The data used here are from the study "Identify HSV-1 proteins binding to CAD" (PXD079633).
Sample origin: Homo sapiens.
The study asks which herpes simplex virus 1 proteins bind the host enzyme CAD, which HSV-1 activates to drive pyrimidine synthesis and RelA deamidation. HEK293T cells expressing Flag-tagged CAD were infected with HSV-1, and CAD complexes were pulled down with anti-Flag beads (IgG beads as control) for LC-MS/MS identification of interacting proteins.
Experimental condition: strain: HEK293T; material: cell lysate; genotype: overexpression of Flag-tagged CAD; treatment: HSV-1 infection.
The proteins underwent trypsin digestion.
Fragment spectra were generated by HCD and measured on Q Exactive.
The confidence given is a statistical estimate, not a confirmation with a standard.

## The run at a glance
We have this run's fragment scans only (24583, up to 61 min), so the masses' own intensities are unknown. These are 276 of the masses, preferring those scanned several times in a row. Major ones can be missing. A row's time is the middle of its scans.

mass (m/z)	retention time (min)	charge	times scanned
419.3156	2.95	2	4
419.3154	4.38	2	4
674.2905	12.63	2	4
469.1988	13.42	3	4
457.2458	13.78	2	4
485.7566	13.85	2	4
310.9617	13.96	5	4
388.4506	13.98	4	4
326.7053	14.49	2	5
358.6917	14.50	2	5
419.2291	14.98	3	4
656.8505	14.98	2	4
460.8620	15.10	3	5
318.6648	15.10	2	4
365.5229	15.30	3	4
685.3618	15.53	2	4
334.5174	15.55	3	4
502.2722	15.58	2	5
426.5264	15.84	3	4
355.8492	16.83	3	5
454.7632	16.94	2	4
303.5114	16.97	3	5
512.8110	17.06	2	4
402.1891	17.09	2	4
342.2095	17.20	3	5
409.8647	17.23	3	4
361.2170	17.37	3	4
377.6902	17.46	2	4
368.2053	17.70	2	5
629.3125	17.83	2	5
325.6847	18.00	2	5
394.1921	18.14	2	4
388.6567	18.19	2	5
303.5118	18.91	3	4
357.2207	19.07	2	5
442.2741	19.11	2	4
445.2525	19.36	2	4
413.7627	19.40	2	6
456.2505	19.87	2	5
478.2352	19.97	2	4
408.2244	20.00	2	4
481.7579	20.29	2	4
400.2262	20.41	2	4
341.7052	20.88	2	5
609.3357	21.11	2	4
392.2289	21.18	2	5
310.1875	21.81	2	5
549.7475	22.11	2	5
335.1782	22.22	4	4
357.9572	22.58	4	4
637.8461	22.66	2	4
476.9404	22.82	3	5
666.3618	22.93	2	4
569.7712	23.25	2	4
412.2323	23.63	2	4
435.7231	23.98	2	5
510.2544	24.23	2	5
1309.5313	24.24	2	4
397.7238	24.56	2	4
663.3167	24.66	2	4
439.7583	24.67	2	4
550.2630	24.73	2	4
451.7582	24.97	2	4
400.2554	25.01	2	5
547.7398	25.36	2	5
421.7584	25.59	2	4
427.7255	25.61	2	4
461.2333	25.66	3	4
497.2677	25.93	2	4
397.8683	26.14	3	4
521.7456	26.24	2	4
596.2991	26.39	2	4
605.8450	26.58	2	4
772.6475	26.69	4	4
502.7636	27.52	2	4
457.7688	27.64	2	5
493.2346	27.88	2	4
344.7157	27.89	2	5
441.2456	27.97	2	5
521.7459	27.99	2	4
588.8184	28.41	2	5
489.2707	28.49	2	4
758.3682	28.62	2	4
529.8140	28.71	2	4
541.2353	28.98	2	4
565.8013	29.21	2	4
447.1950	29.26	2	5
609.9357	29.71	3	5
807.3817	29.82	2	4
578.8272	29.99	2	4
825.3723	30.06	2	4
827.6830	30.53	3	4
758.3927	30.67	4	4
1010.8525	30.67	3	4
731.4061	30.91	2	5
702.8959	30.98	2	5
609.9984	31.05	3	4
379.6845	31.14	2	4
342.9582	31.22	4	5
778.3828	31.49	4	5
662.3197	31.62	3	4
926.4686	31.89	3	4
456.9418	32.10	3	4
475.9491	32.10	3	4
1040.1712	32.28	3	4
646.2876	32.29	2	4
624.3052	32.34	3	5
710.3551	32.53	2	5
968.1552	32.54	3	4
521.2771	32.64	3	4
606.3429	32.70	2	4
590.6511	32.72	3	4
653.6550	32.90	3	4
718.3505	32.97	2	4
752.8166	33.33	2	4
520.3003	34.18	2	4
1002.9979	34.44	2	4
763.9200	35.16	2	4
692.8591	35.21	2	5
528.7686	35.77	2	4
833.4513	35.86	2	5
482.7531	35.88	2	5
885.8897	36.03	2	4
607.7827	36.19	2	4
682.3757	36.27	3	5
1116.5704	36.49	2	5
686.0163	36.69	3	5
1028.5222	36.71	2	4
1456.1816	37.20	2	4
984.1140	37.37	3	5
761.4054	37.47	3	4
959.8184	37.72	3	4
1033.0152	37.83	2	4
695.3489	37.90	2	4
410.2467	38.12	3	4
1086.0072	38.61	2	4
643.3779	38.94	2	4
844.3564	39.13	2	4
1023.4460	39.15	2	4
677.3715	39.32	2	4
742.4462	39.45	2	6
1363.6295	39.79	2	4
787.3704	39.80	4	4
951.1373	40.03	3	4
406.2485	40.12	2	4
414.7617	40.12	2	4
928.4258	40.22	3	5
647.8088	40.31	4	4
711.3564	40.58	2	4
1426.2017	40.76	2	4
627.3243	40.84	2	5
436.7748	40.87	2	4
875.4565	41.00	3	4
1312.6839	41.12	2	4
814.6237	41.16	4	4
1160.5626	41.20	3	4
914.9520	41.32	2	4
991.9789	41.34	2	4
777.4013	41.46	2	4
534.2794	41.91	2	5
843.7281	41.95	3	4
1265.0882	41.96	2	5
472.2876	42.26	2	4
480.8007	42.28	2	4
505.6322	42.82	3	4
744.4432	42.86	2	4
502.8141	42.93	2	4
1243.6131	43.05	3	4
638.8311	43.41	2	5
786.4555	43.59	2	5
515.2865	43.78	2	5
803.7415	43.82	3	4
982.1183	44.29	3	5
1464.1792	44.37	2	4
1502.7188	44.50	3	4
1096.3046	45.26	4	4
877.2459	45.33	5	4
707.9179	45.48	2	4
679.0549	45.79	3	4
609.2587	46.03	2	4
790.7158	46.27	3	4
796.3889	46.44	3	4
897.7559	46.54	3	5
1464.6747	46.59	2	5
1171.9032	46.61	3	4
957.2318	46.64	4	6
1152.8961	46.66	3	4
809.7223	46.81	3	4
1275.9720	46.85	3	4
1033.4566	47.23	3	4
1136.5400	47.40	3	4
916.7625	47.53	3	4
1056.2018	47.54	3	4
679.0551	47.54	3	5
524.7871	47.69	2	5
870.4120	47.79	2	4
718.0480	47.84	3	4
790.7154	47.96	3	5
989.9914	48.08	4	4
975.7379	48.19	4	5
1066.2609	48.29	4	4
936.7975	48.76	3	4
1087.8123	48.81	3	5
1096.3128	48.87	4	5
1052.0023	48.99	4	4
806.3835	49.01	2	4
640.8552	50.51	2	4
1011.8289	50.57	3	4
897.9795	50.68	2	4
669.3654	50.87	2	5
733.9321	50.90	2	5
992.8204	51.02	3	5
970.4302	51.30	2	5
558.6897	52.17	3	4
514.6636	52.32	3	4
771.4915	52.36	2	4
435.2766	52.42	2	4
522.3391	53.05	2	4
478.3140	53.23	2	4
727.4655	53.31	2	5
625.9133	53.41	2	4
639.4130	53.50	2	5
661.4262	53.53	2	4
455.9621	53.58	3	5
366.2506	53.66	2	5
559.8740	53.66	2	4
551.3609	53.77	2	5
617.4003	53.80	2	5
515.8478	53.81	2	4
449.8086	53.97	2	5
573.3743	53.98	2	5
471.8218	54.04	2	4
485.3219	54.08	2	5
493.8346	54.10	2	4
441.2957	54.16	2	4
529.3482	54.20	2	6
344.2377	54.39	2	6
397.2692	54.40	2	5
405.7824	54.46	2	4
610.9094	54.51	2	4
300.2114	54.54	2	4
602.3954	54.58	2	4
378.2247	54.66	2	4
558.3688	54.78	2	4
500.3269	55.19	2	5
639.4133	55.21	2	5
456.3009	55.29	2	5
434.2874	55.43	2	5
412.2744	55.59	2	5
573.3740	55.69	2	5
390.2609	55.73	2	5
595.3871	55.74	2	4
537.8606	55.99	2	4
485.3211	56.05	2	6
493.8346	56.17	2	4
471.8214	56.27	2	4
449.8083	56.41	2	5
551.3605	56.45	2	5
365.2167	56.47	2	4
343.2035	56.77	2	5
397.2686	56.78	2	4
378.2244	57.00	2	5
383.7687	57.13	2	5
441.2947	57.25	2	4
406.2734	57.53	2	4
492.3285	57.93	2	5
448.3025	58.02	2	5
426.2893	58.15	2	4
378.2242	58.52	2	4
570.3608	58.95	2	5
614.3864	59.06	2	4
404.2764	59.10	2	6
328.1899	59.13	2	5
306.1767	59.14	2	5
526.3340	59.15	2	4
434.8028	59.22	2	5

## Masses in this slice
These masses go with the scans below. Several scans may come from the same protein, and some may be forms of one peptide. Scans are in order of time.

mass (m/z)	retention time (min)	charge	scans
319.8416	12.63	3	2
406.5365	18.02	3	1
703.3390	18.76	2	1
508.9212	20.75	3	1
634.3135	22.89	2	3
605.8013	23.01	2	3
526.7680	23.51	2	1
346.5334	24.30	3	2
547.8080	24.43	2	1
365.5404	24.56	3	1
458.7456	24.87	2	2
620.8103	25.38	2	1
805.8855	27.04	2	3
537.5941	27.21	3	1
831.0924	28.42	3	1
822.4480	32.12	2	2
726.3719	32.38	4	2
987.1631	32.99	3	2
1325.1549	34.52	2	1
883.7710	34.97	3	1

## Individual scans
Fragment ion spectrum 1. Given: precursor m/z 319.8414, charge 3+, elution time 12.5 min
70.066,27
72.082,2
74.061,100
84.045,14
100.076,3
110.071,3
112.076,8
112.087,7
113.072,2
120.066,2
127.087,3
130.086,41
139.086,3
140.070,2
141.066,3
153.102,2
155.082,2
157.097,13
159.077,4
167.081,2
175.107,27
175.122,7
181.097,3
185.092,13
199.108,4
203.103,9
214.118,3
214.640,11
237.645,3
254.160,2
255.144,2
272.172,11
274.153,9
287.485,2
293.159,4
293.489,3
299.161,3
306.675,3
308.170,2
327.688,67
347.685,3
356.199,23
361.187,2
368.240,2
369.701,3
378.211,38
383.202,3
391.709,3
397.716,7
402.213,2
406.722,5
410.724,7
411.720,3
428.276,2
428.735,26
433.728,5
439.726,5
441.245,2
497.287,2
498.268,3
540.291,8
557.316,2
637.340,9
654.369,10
Likeliest peptide: TTTPERPR [firm]
Annotation: 70.07 imm. P; 74.06 a_1; 84.05 imm. E-H2O; 112.09 imm. R-NH3; 175.11 a_2; 181.10 int TP-H2O; 185.09 b_2-H2O; 199.11 int TP; 203.10 b_2; 214.64 y_3++; 254.16 y_2-H2O; 255.14 y_2-NH3; 272.17 y_2; 327.69 y_5++; 369.70 y_6-NH3++; 378.21 y_6++; 383.20 b_7-H2O++; 428.28 y_3; 428.74 y_7++; 540.29 y_4-NH3; 557.32 y_4; 637.34 y_5-NH3; 654.37 y_5

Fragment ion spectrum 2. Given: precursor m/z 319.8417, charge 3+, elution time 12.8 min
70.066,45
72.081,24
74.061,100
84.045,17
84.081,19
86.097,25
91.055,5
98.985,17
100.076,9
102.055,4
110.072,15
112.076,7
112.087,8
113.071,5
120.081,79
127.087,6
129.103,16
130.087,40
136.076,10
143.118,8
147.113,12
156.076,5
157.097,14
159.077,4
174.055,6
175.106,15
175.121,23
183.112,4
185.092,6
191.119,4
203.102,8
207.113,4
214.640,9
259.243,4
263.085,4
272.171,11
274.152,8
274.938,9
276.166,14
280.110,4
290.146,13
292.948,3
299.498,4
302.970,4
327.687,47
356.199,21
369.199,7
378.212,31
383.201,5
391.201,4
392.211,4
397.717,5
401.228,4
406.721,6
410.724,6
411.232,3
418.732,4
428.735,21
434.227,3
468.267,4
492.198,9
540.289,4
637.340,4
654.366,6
The same precursor as scan 1 and at about the same time. Recurring here: scan 1's b_2, y_2, y_3++, y_5, y_5++, y_6++ and y_7++.
Likeliest peptide: TTTPERPR [firm]
Annotation: 70.07 imm. P; 74.06 a_1; 84.05 imm. E-H2O; 102.06 imm. E; 112.09 imm. R-NH3; 175.11 a_2; 175.12 y_1; 185.09 b_2-H2O; 203.10 b_2; 214.64 y_3++; 272.17 y_2; 327.69 y_5++; 378.21 y_6++; 383.20 b_7-H2O++; 428.74 y_7++; 540.29 y_4-NH3; 637.34 y_5-NH3; 654.37 y_5

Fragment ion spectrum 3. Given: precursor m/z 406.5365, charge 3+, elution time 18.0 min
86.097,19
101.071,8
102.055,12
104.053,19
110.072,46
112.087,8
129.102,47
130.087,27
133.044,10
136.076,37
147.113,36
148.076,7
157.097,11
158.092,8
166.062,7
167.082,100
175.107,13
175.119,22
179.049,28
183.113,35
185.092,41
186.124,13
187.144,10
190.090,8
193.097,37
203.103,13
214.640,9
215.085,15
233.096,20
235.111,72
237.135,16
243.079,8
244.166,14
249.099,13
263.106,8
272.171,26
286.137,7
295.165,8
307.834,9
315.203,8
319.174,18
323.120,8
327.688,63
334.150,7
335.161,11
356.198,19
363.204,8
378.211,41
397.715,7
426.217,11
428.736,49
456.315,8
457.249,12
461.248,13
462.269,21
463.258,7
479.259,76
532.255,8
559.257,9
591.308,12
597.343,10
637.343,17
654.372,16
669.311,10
Relative to scan 2, the neutral mass is about 260.08 Da heavier. The peaks in common include that scan's y_1, y_2, y_3++, y_5, y_5++, y_6++ and y_7++.
Likeliest peptide: EMTTTPERPR [firm]
Annotation: 102.06 a_1; 104.05 imm. M; 112.09 imm. R-NH3; 158.09 y_1-NH3; 175.12 y_1; 214.64 y_3++; 233.10 a_2; 243.08 b_2-H2O; 272.17 y_2; 319.17 y_5-NH3++; 327.69 y_5++; 378.21 y_6++; 428.74 y_7++; 479.26 y_8++; 637.34 y_5-NH3; 654.37 y_5

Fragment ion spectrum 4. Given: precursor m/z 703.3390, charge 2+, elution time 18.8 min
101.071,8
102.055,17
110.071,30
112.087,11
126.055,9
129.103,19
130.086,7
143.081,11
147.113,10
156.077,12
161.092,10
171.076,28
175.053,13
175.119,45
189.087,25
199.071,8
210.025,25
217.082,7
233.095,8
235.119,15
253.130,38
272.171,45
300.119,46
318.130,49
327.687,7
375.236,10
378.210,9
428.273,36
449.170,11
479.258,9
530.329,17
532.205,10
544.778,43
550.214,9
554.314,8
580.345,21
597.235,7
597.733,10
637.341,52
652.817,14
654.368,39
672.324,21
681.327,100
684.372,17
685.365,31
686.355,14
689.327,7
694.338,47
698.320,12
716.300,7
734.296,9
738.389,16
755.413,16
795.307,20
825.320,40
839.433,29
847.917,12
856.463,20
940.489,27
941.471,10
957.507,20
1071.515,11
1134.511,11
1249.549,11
Compared with scan 3, the neutral mass is about 188.08 Da heavier. The peaks in common include scan 3's y_1, y_2, y_5, y_6++ and y_8++.
Likeliest peptide: TSEMTTTPERPR [firm]
Annotation: 102.06 imm. E; 112.09 imm. R-NH3; 161.09 a_2; 171.08 b_2-H2O; 175.12 y_1; 189.09 b_2; 199.07 int SE-H2O; 217.08 int SE; 233.10 int MT; 272.17 y_2; 300.12 b_3-H2O; 318.13 b_3; 378.21 y_6++; 428.27 y_3; 449.17 b_4; 479.26 y_8++; 532.21 b_5-H2O; 544.78 y_9++; 550.21 b_5; 637.34 y_5-NH3; 652.82 y_11++; 654.37 y_5; 694.34 p-H2O++; 734.30 b_7-H2O; 738.39 y_6-NH3; 755.41 y_6; 839.43 y_7-NH3; 856.46 y_7; 940.49 y_8-NH3; 957.51 y_8; 1071.52 y_9-NH3; 1134.51 b_10

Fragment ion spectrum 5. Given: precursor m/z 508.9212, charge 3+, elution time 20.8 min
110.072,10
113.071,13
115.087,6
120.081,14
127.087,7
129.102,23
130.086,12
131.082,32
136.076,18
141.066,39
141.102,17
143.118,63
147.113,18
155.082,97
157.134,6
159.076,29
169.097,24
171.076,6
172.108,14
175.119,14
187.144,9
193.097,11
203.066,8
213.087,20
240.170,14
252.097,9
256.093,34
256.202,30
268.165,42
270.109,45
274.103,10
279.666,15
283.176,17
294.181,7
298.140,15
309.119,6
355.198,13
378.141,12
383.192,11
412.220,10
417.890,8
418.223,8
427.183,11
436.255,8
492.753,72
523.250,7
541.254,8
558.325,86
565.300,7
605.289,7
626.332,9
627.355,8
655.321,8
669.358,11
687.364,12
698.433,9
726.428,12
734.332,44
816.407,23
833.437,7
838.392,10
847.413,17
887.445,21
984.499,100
Likeliest peptide: ASDPGLPAEEPK[+57.0215]EK [tentative]; or ASDPGLPAEEPKE[+57.0215]K [speculative]
Localization is not certain.
Annotation for the leading candidate: 127.09 int PG-CO; 129.10 y_1-H2O; 130.09 y_1-NH3; 131.08 a_2; 141.07 b_2-H2O; 141.10 int PA-CO; 147.11 y_1; 155.08 int PG; 159.08 b_2; 169.10 int PA; 203.07 int SD; 213.09 int DP; 256.09 b_3-H2O; 268.17 int PGL; 270.11 int DPG; 274.10 b_3; 279.67 y_4++; 283.18 int PK[+57.0215]; 298.14 int PAE; 383.19 int DPGL; 412.22 int EPK[+57.0215]; 417.89 y_11+++; 418.22 y_11+++ isotope; 427.18 int PAEE; 436.26 int PGLPA; 492.75 y_8++; 523.25 b_6-H2O; 558.33 y_4; 565.30 int PGLPAE; 626.33 y_11++; 669.36 y_5-H2O; 687.36 y_5; 816.41 y_6; 838.39 b_9; 887.45 y_7; 984.50 y_8

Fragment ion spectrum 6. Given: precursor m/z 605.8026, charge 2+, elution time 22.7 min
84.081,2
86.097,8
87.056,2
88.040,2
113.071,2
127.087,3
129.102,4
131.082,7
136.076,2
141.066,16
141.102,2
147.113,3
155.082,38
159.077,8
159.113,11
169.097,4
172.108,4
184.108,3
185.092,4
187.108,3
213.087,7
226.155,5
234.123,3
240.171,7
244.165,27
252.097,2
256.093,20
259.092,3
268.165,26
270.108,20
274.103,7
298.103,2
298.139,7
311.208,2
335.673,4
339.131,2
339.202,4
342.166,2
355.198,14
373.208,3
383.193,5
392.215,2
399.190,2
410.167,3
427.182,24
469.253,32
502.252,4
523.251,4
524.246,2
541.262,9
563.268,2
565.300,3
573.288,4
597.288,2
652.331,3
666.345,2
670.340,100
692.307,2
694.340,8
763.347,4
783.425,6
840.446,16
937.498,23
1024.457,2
Likeliest peptide: ASDPGLPAEEPK [firm]
Annotation: 84.08 imm. K-NH3; 86.10 imm. L/I; 88.04 imm. D; 127.09 int PG-CO; 129.10 y_1-H2O; 131.08 a_2; 141.07 b_2-H2O; 141.10 int PA-CO; 147.11 y_1; 155.08 int PG; 159.08 b_2; 169.10 int PA; 185.09 int DP-CO; 213.09 int DP; 226.16 y_2-H2O; 244.17 y_2; 256.09 b_3-H2O; 259.09 int EE; 268.17 int PGL; 270.11 int DPG; 274.10 b_3; 298.14 int PAE; 335.67 y_6++; 339.20 int GLPA; 355.20 y_3-H2O; 373.21 y_3; 383.19 int DPGL; 392.22 y_7++; 410.17 b_5-H2O; 427.18 int PAEE; 469.25 y_9++; 502.25 y_4; 523.25 b_6-H2O; 541.26 b_6; 565.30 int PGLPAE; 573.29 y_5; 597.29 p-NH3++; 652.33 y_6-H2O; 670.34 y_6; 783.43 y_7; 840.45 y_8; 937.50 y_9

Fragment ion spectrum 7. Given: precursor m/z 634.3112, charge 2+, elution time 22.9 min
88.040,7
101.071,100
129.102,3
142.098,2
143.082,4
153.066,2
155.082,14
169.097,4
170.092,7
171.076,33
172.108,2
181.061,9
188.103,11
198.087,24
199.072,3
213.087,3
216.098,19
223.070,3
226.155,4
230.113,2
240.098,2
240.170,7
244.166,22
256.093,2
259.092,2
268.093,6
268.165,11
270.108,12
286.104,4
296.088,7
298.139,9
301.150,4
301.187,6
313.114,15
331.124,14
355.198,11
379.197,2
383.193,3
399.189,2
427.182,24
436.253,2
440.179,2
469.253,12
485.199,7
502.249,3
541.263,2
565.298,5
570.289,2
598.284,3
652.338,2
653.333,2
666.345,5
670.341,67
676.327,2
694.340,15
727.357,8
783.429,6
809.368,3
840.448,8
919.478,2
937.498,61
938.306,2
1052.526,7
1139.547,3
Against scan 6, the neutral mass is about 57.02 Da heavier. The peaks in common include that scan's y_2, y_4, y_6, y_7, y_8, y_9 and y_9++. Moved by the same mass: that scan's b_2 to 216.10, b_3 to 331.12, b_6 to 598.28.
Likeliest peptide: [+57.0215]-ASDPGLPAEEPK [good]
Annotation: 88.04 imm. D; 101.07 a_1; 129.10 y_1-H2O; 155.08 int PG; 169.10 int PA; 188.10 a_2; 198.09 b_2-H2O; 213.09 int DP; 216.10 b_2; 226.16 y_2-H2O; 244.17 y_2; 259.09 int EE; 268.17 int PGL; 270.11 int DPG; 298.14 int PAE; 313.11 b_3-H2O; 331.12 b_3; 355.20 y_3-H2O; 383.19 int DPGL; 427.18 int PAEE; 436.25 int PGLPA; 469.25 y_9++; 485.20 b_5; 502.25 y_4; 565.30 int PGLPAE; 570.29 y_11++; 598.28 b_6; 670.34 y_6; 783.43 y_7; 840.45 y_8; 937.50 y_9; 1052.53 y_10

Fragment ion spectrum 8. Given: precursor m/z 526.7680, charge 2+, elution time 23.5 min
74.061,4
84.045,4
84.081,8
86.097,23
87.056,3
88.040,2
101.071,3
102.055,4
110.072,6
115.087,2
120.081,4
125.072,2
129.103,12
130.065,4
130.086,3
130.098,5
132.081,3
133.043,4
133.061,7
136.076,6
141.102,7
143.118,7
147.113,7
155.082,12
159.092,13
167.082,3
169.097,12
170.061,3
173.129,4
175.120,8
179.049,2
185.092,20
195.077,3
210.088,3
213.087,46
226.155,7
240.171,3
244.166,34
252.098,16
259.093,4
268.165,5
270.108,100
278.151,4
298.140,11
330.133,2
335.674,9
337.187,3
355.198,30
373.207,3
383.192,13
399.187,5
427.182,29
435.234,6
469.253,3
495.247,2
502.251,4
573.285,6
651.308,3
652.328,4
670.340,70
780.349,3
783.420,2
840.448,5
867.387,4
Against scan 6, the neutral mass is about 158.07 Da lighter. The peaks in common include that scan's y_3, y_4, y_5, y_6, y_6++, y_7, y_8 and y_9++. Shifted by that mass: that scan's b_6 to 383.19 (b_4 here).
Likeliest peptide: DPGLPAEEPK [firm]
Annotation: 84.05 imm. E-H2O; 84.08 imm. K-NH3; 86.10 imm. L/I; 88.04 a_1; 102.06 imm. E; 129.10 y_1-H2O; 130.09 y_1-NH3; 141.10 int PA-CO; 147.11 y_1; 155.08 int PG; 169.10 int PA; 185.09 a_2; 195.08 b_2-H2O; 213.09 b_2; 226.16 y_2-H2O; 244.17 y_2; 252.10 b_3-H2O; 259.09 int EE; 268.17 int PGL; 270.11 b_3; 298.14 int PAE; 335.67 y_6++; 355.20 y_3-H2O; 373.21 y_3; 383.19 b_4; 427.18 int PAEE; 469.25 y_9++; 502.25 y_4; 573.29 y_5; 652.33 y_6-H2O; 670.34 y_6; 783.42 y_7; 840.45 y_8

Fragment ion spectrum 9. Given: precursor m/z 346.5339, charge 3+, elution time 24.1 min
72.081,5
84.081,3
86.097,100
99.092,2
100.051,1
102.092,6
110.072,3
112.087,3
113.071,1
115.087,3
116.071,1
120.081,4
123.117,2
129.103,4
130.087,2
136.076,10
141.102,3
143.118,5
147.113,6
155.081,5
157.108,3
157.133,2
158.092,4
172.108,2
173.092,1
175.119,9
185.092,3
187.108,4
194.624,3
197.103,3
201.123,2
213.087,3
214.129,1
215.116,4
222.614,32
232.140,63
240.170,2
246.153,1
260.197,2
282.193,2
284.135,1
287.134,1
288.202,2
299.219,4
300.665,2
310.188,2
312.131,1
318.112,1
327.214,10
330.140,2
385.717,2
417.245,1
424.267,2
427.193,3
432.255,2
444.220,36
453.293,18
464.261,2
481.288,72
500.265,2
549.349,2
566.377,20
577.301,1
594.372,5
Likeliest peptide: RGIPGLPDGR [firm]
Annotation: 86.10 imm. L/I; 112.09 imm. R-NH3; 155.08 int PG; 157.11 y_1-H2O; 158.09 y_1-NH3; 175.12 y_1; 185.09 int PD-CO; 197.10 b_2-NH3; 213.09 int PD; 214.13 b_2; 215.12 y_2-NH3; 222.61 y_4++; 232.14 y_2; 299.22 a_3; 310.19 b_3-NH3; 327.21 b_3; 330.14 y_3-NH3; 424.27 b_4; 427.19 y_4-NH3; 444.22 y_4; 453.29 a_5; 464.26 b_5-NH3; 481.29 b_5; 566.38 a_6; 594.37 b_6

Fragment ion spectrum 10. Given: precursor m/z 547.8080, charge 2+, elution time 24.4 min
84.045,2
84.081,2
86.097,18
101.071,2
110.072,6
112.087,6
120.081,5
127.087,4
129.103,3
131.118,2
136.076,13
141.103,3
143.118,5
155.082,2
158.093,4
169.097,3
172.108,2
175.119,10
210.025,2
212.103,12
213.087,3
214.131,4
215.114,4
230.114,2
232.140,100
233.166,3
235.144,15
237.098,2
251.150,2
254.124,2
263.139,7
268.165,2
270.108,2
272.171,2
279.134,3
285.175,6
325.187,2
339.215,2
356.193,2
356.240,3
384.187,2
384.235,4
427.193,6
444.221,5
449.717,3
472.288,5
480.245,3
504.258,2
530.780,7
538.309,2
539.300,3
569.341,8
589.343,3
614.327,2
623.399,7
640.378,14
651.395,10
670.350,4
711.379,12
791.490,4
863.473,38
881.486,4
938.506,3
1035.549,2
Compared with scan 9, this peptide measures about 57.02 Da heavier. Recurring here: that scan's y_1, y_2 and y_4. Moved by the same mass: scan 9's b_3 to 384.24, b_5 to 538.31, b_6 to 651.40.
Likeliest peptide: [+57.0215]-RGIPGLPDGR [fair]
Annotation: 86.10 imm. L/I; 112.09 imm. R-NH3; 127.09 int PG-CO; 155.08 int PG; 158.09 y_1-NH3; 175.12 y_1; 213.09 int PD; 214.13 b_1; 215.11 y_2-NH3; 232.14 y_2; 254.12 b_2-NH3; 268.17 int GIP; 270.11 int PDG; 325.19 int GIPG; 356.19 y_7++; 356.24 a_3; 384.24 b_3; 427.19 y_4-NH3; 444.22 y_4; 480.25 int PGLPD; 538.31 b_5; 539.30 p-NH3++; 614.33 y_6; 623.40 a_6; 651.40 b_6; 711.38 y_7; 863.47 b_8; 881.49 y_9

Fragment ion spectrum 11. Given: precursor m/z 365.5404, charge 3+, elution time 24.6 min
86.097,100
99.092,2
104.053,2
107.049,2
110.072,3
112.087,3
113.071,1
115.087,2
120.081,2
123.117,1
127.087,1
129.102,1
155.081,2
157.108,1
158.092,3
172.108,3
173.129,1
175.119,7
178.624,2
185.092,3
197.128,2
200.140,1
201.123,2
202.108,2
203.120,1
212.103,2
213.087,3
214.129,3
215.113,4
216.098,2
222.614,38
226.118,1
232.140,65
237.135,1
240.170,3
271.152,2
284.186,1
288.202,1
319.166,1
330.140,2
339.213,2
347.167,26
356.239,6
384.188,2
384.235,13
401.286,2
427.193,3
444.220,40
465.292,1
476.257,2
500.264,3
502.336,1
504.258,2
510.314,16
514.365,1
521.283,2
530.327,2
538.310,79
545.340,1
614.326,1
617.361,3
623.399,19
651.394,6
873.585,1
Against scan 9, this peptide measures about 57.02 Da heavier. The peaks in common include scan 9's y_1, y_2, y_4 and y_4++. Shifted by that mass: that scan's b_2 to 271.15, b_3 to 384.24, b_5 to 538.31, b_6 to 651.39.
Likeliest peptide: [+57.0215]-RGIPGLPDGR [fair]
Annotation: 86.10 imm. L/I; 112.09 imm. R-NH3; 127.09 int PG-CO; 155.08 int PG; 157.11 y_1-H2O; 158.09 y_1-NH3; 175.12 y_1; 185.09 int PD-CO; 213.09 int PD; 214.13 b_1; 215.11 y_2-NH3; 222.61 y_4++; 232.14 y_2; 271.15 b_2; 330.14 y_3-NH3; 347.17 y_3; 356.24 a_3; 384.24 b_3; 427.19 y_4-NH3; 444.22 y_4; 510.31 a_5; 521.28 b_5-NH3; 538.31 b_5; 614.33 y_6; 623.40 a_6; 651.39 b_6

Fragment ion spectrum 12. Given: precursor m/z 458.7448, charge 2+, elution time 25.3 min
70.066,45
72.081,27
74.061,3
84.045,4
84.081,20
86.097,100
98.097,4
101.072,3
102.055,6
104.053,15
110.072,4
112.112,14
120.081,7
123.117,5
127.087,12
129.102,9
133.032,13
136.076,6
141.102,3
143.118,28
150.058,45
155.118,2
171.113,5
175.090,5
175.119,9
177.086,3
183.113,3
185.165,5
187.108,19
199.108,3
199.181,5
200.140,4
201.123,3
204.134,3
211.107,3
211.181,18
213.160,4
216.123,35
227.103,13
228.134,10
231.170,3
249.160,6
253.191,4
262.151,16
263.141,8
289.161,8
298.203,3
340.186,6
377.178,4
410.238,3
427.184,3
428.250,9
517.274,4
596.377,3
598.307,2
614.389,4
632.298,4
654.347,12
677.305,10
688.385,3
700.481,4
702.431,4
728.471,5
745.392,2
Likeliest peptide: KVAEPELM [speculative]
Annotation: 70.07 imm. P; 72.08 imm. V; 84.05 imm. E-H2O; 84.08 imm. K-NH3; 86.10 imm. L/I; 102.06 imm. E; 104.05 imm. M; 143.12 int VA-CO; 150.06 y_1; 171.11 int VA; 199.11 int EP-CO; 227.10 int EP; 263.14 y_2; 340.19 int PEL; 410.24 b_4-H2O; 427.18 int AEPE; 428.25 b_4; 654.35 b_6

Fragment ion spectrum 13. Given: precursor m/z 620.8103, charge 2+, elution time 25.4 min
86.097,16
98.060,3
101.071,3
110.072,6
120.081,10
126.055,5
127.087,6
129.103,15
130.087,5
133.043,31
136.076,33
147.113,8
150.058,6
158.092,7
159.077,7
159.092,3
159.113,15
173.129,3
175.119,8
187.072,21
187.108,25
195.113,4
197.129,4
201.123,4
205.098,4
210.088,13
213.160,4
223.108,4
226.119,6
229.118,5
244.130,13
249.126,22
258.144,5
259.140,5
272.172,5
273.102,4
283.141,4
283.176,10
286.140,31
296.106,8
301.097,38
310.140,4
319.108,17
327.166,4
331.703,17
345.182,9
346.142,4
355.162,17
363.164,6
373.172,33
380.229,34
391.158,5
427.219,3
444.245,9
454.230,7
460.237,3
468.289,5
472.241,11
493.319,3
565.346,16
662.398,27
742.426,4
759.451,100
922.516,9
Likeliest peptide: GTC[+57.0215]YPPPPVPR [firm]
Annotation: 133.04 imm. C(cam); 136.08 imm. Y; 158.09 y_1-NH3; 159.08 b_2; 175.12 y_1; 195.11 int PP; 197.13 int PV; 272.17 y_2; 283.18 y_5++; 301.10 b_3-H2O; 319.11 b_3; 331.70 y_6++; 380.23 y_7++; 468.29 y_4; 565.35 y_5; 662.40 y_6; 742.43 y_7-NH3; 759.45 y_7; 922.52 y_8

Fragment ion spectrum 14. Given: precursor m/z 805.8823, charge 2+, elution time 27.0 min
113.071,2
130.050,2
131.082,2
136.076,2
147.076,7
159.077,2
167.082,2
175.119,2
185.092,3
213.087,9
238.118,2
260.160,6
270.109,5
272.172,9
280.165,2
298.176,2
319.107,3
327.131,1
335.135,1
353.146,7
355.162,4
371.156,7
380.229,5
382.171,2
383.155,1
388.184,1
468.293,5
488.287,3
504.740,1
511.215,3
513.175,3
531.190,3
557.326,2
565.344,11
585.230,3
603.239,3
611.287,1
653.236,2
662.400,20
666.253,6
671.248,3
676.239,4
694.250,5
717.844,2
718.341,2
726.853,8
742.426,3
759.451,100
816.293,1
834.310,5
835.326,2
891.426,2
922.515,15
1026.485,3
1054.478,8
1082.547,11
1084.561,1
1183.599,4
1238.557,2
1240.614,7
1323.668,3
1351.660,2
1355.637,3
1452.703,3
Against scan 13, the neutral mass is about 370.14 Da heavier. Shared peaks include that scan's y_1, y_2, y_4, y_5, y_6, y_7, y_7++ and y_8.
Likeliest peptide: GTPDGTC[+57.0215]YPPPPVPR [firm]
Annotation: 131.08 a_2; 136.08 imm. Y; 159.08 b_2; 175.12 y_1; 185.09 int PD-CO; 213.09 int PD; 238.12 b_3-H2O; 270.11 int PDG; 272.17 y_2; 319.11 int GTC[+57.0215]; 353.15 b_4-H2O; 371.16 b_4; 380.23 y_7++; 468.29 y_4; 488.29 int PPPPV; 511.22 b_6-H2O; 531.19 int PDGTC[+57.0215]; 565.34 y_5; 662.40 y_6; 671.25 b_7-H2O; 694.25 int PDGTC[+57.0215]Y; 717.84 y_13-H2O++; 718.34 y_13-NH3++; 726.85 y_13++; 742.43 y_7-NH3; 759.45 y_7; 834.31 b_8-H2O; 922.52 y_8; 1082.55 y_9; 1183.60 y_10; 1240.61 y_11; 1355.64 y_12; 1452.70 y_13

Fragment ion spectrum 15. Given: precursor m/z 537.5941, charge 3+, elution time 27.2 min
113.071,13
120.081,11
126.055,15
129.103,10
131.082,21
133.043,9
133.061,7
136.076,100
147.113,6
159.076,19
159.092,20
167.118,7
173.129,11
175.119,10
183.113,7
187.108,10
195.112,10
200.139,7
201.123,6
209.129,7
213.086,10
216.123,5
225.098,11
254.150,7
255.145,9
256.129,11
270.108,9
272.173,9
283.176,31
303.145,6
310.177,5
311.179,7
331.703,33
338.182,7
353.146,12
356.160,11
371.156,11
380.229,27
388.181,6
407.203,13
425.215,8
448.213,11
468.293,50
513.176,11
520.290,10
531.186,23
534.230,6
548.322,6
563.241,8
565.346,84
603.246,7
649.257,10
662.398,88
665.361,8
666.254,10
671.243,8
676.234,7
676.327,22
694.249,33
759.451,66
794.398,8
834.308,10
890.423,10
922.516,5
Same neutral mass as scan 14, in a different charge state and at about the same time. Shared peaks include scan 14's y_1, y_2, y_4, y_5, y_6, y_7, y_7++ and y_8.
Likeliest peptide: GTPDGTC[+57.0215]YPPPPVPR [firm]
Annotation: 131.08 a_2; 133.04 imm. C(cam); 136.08 imm. Y; 159.08 b_2; 167.12 int PP-CO; 175.12 y_1; 195.11 int PP; 213.09 int PD; 255.15 y_2-NH3; 256.13 b_3; 270.11 int PDG; 272.17 y_2; 283.18 y_5++; 331.70 y_6++; 353.15 b_4-H2O; 371.16 b_4; 380.23 y_7++; 468.29 y_4; 531.19 int PDGTC[+57.0215]; 548.32 y_5-NH3; 565.35 y_5; 662.40 y_6; 671.24 b_7-H2O; 694.25 int PDGTC[+57.0215]Y; 759.45 y_7; 834.31 b_8-H2O; 922.52 y_8

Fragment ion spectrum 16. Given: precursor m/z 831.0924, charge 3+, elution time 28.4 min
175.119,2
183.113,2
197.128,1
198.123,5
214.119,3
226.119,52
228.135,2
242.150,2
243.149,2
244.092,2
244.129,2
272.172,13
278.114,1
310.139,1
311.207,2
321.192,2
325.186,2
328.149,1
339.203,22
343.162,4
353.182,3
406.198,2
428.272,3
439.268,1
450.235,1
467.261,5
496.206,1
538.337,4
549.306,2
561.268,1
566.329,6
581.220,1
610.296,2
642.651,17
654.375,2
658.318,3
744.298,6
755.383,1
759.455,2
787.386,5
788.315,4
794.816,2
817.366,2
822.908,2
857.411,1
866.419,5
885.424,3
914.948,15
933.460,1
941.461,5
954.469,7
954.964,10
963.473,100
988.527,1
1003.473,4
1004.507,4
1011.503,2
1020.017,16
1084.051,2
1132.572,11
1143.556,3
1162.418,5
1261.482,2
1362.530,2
Against scan 4, the neutral mass is about 1085.59 Da heavier. The peaks in common include scan 4's y_1, y_2, y_3 and y_5.
Likeliest peptide: GAVPQLPPSAPATSEMTTTPERPR [firm]
Annotation: 175.12 y_1; 197.13 int VP; 198.12 int PQ-CO; 226.12 int PQ; 228.14 b_3; 242.15 int QL; 272.17 y_2; 310.14 int TPE-H2O; 325.19 b_4; 328.15 int TPE; 339.20 int PQL; 353.18 int PPSA; 428.27 y_3; 450.24 int PPSAP; 538.34 a_6; 549.31 b_6-NH3; 566.33 b_6; 654.38 y_5; 755.38 y_21+++; 787.39 y_14++; 822.91 y_15++; 857.41 y_16-H2O++; 866.42 y_16++; 914.95 y_17++; 954.47 y_18-H2O++; 954.96 y_18-NH3++; 963.47 y_18++; 1011.50 y_19-NH3++; 1020.02 y_19++; 1084.05 y_20++; 1132.57 y_21++

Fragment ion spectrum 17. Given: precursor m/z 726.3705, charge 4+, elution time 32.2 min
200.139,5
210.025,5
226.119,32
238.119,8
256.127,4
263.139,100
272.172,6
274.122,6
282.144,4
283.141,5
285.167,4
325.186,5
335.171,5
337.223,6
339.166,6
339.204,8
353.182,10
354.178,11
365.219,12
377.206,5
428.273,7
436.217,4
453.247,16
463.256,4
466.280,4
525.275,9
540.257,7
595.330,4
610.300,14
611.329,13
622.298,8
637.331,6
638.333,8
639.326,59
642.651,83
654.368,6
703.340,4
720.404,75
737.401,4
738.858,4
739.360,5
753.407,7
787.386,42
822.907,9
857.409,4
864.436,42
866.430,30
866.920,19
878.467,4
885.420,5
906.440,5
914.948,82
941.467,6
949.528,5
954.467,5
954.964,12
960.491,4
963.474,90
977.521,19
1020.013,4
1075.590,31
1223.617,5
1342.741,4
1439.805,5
Compared with scan 16, this peptide measures about 411.20 Da heavier. The peaks in common include that scan's y_2, y_3, y_5, y_14++, y_15++, y_17++, y_18++ and y_19++. Moved by the same mass: scan 16's b_3 to 639.33 (b_6 here), b_6 to 977.52 (b_9 here).
Likeliest peptide: WPQGAVPQLPPSAPATSEMTTTPERPR [firm]
Annotation: 226.12 int PQ; 238.12 int PSA-H2O; 256.13 int PSA; 272.17 y_2; 282.14 int PPS; 283.14 int PQG; 325.19 int VPQ; 339.20 int PQL; 353.18 int PPSA; 354.18 int PQGA; 428.27 y_3; 453.25 int PQGAV; 540.26 b_5; 610.30 y_17+++; 611.33 a_6; 622.30 b_6-NH3; 639.33 b_6; 642.65 y_18+++; 654.37 y_5; 703.34 y_12++; 737.40 y_6-H2O; 738.86 y_13++; 739.36 y_13++ isotope; 787.39 y_14++; 822.91 y_15++; 857.41 y_16-H2O++; 864.44 b_8; 906.44 y_17-NH3++; 914.95 y_17++; 949.53 a_9; 954.47 y_18-H2O++; 954.96 y_18-NH3++; 960.49 b_9-NH3; 963.47 y_18++; 977.52 b_9; 1020.01 y_19++

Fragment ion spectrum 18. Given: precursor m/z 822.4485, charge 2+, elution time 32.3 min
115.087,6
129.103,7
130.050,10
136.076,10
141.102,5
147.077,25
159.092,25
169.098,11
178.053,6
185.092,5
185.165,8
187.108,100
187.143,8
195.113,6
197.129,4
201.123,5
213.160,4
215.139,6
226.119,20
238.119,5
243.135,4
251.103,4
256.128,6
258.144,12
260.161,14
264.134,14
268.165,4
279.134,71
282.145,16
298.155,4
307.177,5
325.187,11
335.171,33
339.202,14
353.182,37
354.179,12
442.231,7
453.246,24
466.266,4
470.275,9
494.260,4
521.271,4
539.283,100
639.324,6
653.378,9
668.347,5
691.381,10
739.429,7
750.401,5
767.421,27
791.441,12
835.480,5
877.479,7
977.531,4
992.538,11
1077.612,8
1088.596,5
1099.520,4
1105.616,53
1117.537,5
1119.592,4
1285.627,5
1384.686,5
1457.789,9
Likeliest peptide: KWPQGAVPQLPPSAPA [good]
Annotation: 159.09 imm. W; 169.10 y_2-H2O; 185.09 int PS; 187.11 y_2; 195.11 int PP; 197.13 int VP; 226.12 int PQ; 238.12 int PSA-H2O; 256.13 int PSA; 258.14 y_3; 264.13 int PPS-H2O; 268.17 int AVP; 282.15 int PPS; 298.16 b_2-NH3; 325.19 int VPQ; 339.20 int PQL; 353.18 int PPSA; 354.18 int PQGA; 442.23 y_5; 453.25 int PQGAV; 521.27 y_6-H2O; 539.28 y_6; 668.35 b_6; 739.43 a_7; 750.40 b_7-NH3; 767.42 b_7; 877.48 y_9; 992.54 b_9; 1088.60 b_10-NH3; 1105.62 b_10; 1457.79 b_14

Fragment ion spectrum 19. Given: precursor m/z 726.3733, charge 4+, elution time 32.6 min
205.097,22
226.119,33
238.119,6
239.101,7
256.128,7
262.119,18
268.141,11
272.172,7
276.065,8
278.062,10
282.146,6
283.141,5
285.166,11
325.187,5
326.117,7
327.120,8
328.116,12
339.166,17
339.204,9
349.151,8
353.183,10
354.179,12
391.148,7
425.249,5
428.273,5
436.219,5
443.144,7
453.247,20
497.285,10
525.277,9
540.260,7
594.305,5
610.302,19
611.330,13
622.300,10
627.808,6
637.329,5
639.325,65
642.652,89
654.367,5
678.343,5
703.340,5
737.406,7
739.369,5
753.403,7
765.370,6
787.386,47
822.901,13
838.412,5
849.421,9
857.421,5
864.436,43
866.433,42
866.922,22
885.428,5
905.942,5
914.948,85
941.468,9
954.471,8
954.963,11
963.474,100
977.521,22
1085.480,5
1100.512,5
The same precursor as scan 17 and at about the same time. The peaks in common include scan 17's y_5, y_12++, y_14++, y_15++, y_17++, y_17+++, y_18++ and y_18+++.
Likeliest peptide: WPQGAVPQLPPSAPATSEMTTTPERPR [good]
Annotation: 226.12 int PQ; 238.12 int PSA-H2O; 256.13 int PSA; 272.17 y_2; 282.15 int PPS; 283.14 int PQG; 325.19 int VPQ; 339.20 int PQL; 353.18 int PPSA; 354.18 int PQGA; 428.27 y_3; 453.25 int PQGAV; 540.26 b_5; 610.30 y_17+++; 611.33 a_6; 622.30 b_6-NH3; 639.33 b_6; 642.65 y_18+++; 654.37 y_5; 703.34 y_12++; 737.41 y_6-H2O; 787.39 y_14++; 822.90 y_15++; 857.42 y_16-H2O++; 864.44 b_8; 905.94 y_17-H2O++; 914.95 y_17++; 954.47 y_18-H2O++; 954.96 y_18-NH3++; 963.47 y_18++; 977.52 b_9

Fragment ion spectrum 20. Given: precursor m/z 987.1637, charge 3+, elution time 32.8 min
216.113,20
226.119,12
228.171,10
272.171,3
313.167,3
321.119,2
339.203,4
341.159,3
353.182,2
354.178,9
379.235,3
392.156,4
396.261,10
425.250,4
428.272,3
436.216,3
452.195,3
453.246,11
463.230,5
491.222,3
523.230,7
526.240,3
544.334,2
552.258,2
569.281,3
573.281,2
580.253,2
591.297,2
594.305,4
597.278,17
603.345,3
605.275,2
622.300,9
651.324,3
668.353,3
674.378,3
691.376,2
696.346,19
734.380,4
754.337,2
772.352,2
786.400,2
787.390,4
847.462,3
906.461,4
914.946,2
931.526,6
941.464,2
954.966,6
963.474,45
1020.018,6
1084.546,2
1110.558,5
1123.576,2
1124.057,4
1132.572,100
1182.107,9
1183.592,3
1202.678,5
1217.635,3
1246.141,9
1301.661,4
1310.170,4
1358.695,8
Likeliest peptide: [+57.0215]-WPQGAVPQLPPSAPATSEMTTTPERPR [tentative]
Annotation: 216.11 a_1; 226.12 int PQ; 272.17 y_2; 313.17 a_2; 339.20 int PQL; 341.16 b_2; 353.18 int PPSA; 354.18 int PQGA; 428.27 y_3; 452.20 b_3-NH3; 453.25 int PQGAV; 526.24 b_4; 569.28 a_5; 580.25 b_5-NH3; 597.28 b_5; 668.35 a_6; 696.35 b_6; 787.39 y_14++; 914.95 y_17++; 954.97 y_18-NH3++; 963.47 y_18++; 1020.02 y_19++; 1123.58 y_21-H2O++; 1124.06 y_21-NH3++; 1132.57 y_21++; 1182.11 y_22++; 1217.64 y_23++; 1246.14 y_24++; 1301.66 y_25-NH3++; 1310.17 y_25++; 1358.70 y_26++

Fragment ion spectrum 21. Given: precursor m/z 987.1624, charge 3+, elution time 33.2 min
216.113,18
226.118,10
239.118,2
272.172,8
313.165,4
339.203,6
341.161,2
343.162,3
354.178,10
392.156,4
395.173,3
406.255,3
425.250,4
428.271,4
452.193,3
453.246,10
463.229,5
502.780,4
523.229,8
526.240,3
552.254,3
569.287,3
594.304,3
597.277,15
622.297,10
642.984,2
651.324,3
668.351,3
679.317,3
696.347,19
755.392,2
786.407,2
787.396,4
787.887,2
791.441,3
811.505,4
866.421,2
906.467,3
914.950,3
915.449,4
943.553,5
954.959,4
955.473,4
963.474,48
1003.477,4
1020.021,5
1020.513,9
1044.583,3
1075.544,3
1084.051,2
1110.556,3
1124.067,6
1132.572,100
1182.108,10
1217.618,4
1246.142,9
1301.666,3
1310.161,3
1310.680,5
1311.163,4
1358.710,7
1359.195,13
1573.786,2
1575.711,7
Compared with scan 19, the neutral mass is about 57.00 Da heavier. Recurring here: scan 19's y_2, y_3, y_14++, y_17++ and y_18++.
Likeliest peptide: [+57.0215]-WPQGAVPQLPPSAPATSEMTTTPERPR [good]
Annotation: 216.11 a_1; 226.12 int PQ; 272.17 y_2; 313.17 a_2; 339.20 int PQL; 341.16 b_2; 354.18 int PQGA; 428.27 y_3; 452.19 b_3-NH3; 453.25 int PQGAV; 526.24 b_4; 569.29 a_5; 597.28 b_5; 668.35 a_6; 679.32 b_6-NH3; 696.35 b_6; 787.40 y_14++; 866.42 y_16++; 914.95 y_17++; 915.45 y_17++ isotope; 954.96 y_18-NH3++; 963.47 y_18++; 1020.02 y_19++; 1020.51 y_19++ isotope; 1075.54 y_20-NH3++; 1084.05 y_20++; 1124.07 y_21-NH3++; 1132.57 y_21++; 1182.11 y_22++; 1217.62 y_10; 1246.14 y_24++; 1301.67 y_25-NH3++; 1310.16 y_25++; 1358.71 y_26++; 1573.79 y_14

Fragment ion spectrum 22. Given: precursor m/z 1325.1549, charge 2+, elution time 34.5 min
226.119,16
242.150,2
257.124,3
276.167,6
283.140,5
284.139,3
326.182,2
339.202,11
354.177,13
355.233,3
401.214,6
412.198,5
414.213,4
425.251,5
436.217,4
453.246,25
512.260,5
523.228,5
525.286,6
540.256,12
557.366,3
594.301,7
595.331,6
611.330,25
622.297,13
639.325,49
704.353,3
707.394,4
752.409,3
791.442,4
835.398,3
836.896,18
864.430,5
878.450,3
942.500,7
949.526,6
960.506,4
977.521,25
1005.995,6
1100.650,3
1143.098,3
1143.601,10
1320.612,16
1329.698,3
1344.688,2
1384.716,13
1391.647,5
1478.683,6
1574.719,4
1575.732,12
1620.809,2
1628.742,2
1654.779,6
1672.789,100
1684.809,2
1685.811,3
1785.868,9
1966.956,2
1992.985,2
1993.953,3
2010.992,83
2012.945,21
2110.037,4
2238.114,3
Compared with scan 17, the neutral mass is about 253.16 Da lighter. Recurring here: that scan's b_5, b_6, b_8 and b_9. Moved by the same mass, divided by the ion's charge: scan 17's y_5 to 401.21 (y_3 here), y_18++ to 836.90 (y_16++ here).
Likeliest peptide: WPQGAVPQLPPSAPATSEMTTTPER [firm]
Annotation: 226.12 int PQ; 242.15 int QL; 257.12 int QGA; 283.14 int PQG; 284.14 b_2; 339.20 int PQL; 354.18 int PQGA; 401.21 y_3; 412.20 b_3; 453.25 int PQGAV; 512.26 a_5; 523.23 b_5-NH3; 540.26 b_5; 611.33 a_6; 622.30 b_6-NH3; 639.33 b_6; 704.35 y_6; 835.40 y_7; 836.90 y_16++; 864.43 b_8; 949.53 a_9; 977.52 b_9; 1006.00 y_19++; 1320.61 y_12; 1329.70 b_13; 1391.65 y_13; 1478.68 y_14; 1575.73 y_15; 1654.78 y_16-H2O; 1672.79 y_16; 1785.87 y_17; 1992.99 y_19-H2O; 1993.95 y_19-NH3; 2010.99 y_19; 2110.04 y_20; 2238.11 y_22

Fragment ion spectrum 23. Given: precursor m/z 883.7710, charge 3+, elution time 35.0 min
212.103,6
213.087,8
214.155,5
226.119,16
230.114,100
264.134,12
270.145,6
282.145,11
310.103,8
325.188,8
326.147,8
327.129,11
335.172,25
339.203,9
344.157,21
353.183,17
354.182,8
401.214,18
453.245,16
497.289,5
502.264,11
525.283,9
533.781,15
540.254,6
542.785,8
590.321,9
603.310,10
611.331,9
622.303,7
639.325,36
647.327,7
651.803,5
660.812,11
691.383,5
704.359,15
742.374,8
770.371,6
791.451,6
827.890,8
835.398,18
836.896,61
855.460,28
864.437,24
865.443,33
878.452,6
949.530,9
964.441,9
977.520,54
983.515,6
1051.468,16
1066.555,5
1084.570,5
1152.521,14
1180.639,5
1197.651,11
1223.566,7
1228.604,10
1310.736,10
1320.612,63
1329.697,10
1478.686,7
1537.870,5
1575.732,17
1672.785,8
Same neutral mass as scan 22, at another charge and at about the same time. The peaks in common include that scan's y_3, y_6, y_7, y_12, y_14, y_15, y_16 and y_16++.
Likeliest peptide: WPQGAVPQLPPSAPATSEMTTTPER [firm]
Annotation: 226.12 int PQ; 264.13 int PPS-H2O; 270.15 int PAT; 282.15 int PPS; 325.19 int VPQ; 339.20 int PQL; 353.18 int PPSA; 401.21 y_3; 453.25 int PQGAV; 502.26 y_4; 540.25 b_5; 603.31 y_5; 611.33 a_6; 622.30 b_6-NH3; 639.33 b_6; 651.80 y_12-H2O++; 660.81 y_12++; 704.36 y_6; 827.89 y_16-H2O++; 835.40 y_7; 836.90 y_16++; 864.44 b_8; 949.53 a_9; 964.44 y_8; 977.52 b_9; 1051.47 y_9; 1152.52 y_10; 1223.57 y_11; 1320.61 y_12; 1329.70 b_13; 1478.69 y_14; 1575.73 y_15; 1672.79 y_16

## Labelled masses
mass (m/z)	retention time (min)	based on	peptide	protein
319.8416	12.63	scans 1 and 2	TTTPERPR	CAD
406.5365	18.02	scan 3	EMTTTPERPR	CAD
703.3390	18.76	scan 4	TSEMTTTPERPR	CAD
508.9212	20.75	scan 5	ASDPGLPAEEPK[+57.0215]EK (uncertain)	CAD, if the peptide is right
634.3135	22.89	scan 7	[+57.0215]-ASDPGLPAEEPK	CAD
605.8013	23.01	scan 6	ASDPGLPAEEPK	CAD
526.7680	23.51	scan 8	DPGLPAEEPK	CAD
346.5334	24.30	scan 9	RGIPGLPDGR	CAD
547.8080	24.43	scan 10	[+57.0215]-RGIPGLPDGR (uncertain)	CAD, if the peptide is right
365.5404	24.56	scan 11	[+57.0215]-RGIPGLPDGR (uncertain)	CAD, if the peptide is right
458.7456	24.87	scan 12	KVAEPELM (only a guess)	CAD, if the peptide is right
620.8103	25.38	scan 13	GTC[+57.0215]YPPPPVPR	CAD
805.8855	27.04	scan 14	GTPDGTC[+57.0215]YPPPPVPR	CAD
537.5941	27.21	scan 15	GTPDGTC[+57.0215]YPPPPVPR	CAD
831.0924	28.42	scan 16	GAVPQLPPSAPATSEMTTTPERPR	CAD
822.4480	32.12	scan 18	KWPQGAVPQLPPSAPA	CAD
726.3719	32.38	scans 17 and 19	WPQGAVPQLPPSAPATSEMTTTPERPR	CAD
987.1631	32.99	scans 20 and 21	[+57.0215]-WPQGAVPQLPPSAPATSEMTTTPERPR	CAD
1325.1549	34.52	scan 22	WPQGAVPQLPPSAPATSEMTTTPER	CAD
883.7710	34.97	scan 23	WPQGAVPQLPPSAPATSEMTTTPER	CAD

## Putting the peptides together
- Scans 1, 2, 3, 4, 6, 7, 8, 9, 13, 14, 15, 16, 17, 18, 19, 21, 22 and 23: 12 peptides of Multifunctional protein CAD (CAD, P27708). These scans cover residues 1811-1848, 1858-1869 and 1883-1897 of its 2225 residues. Scans 5, 10, 11, 12 and 20 may belong here too.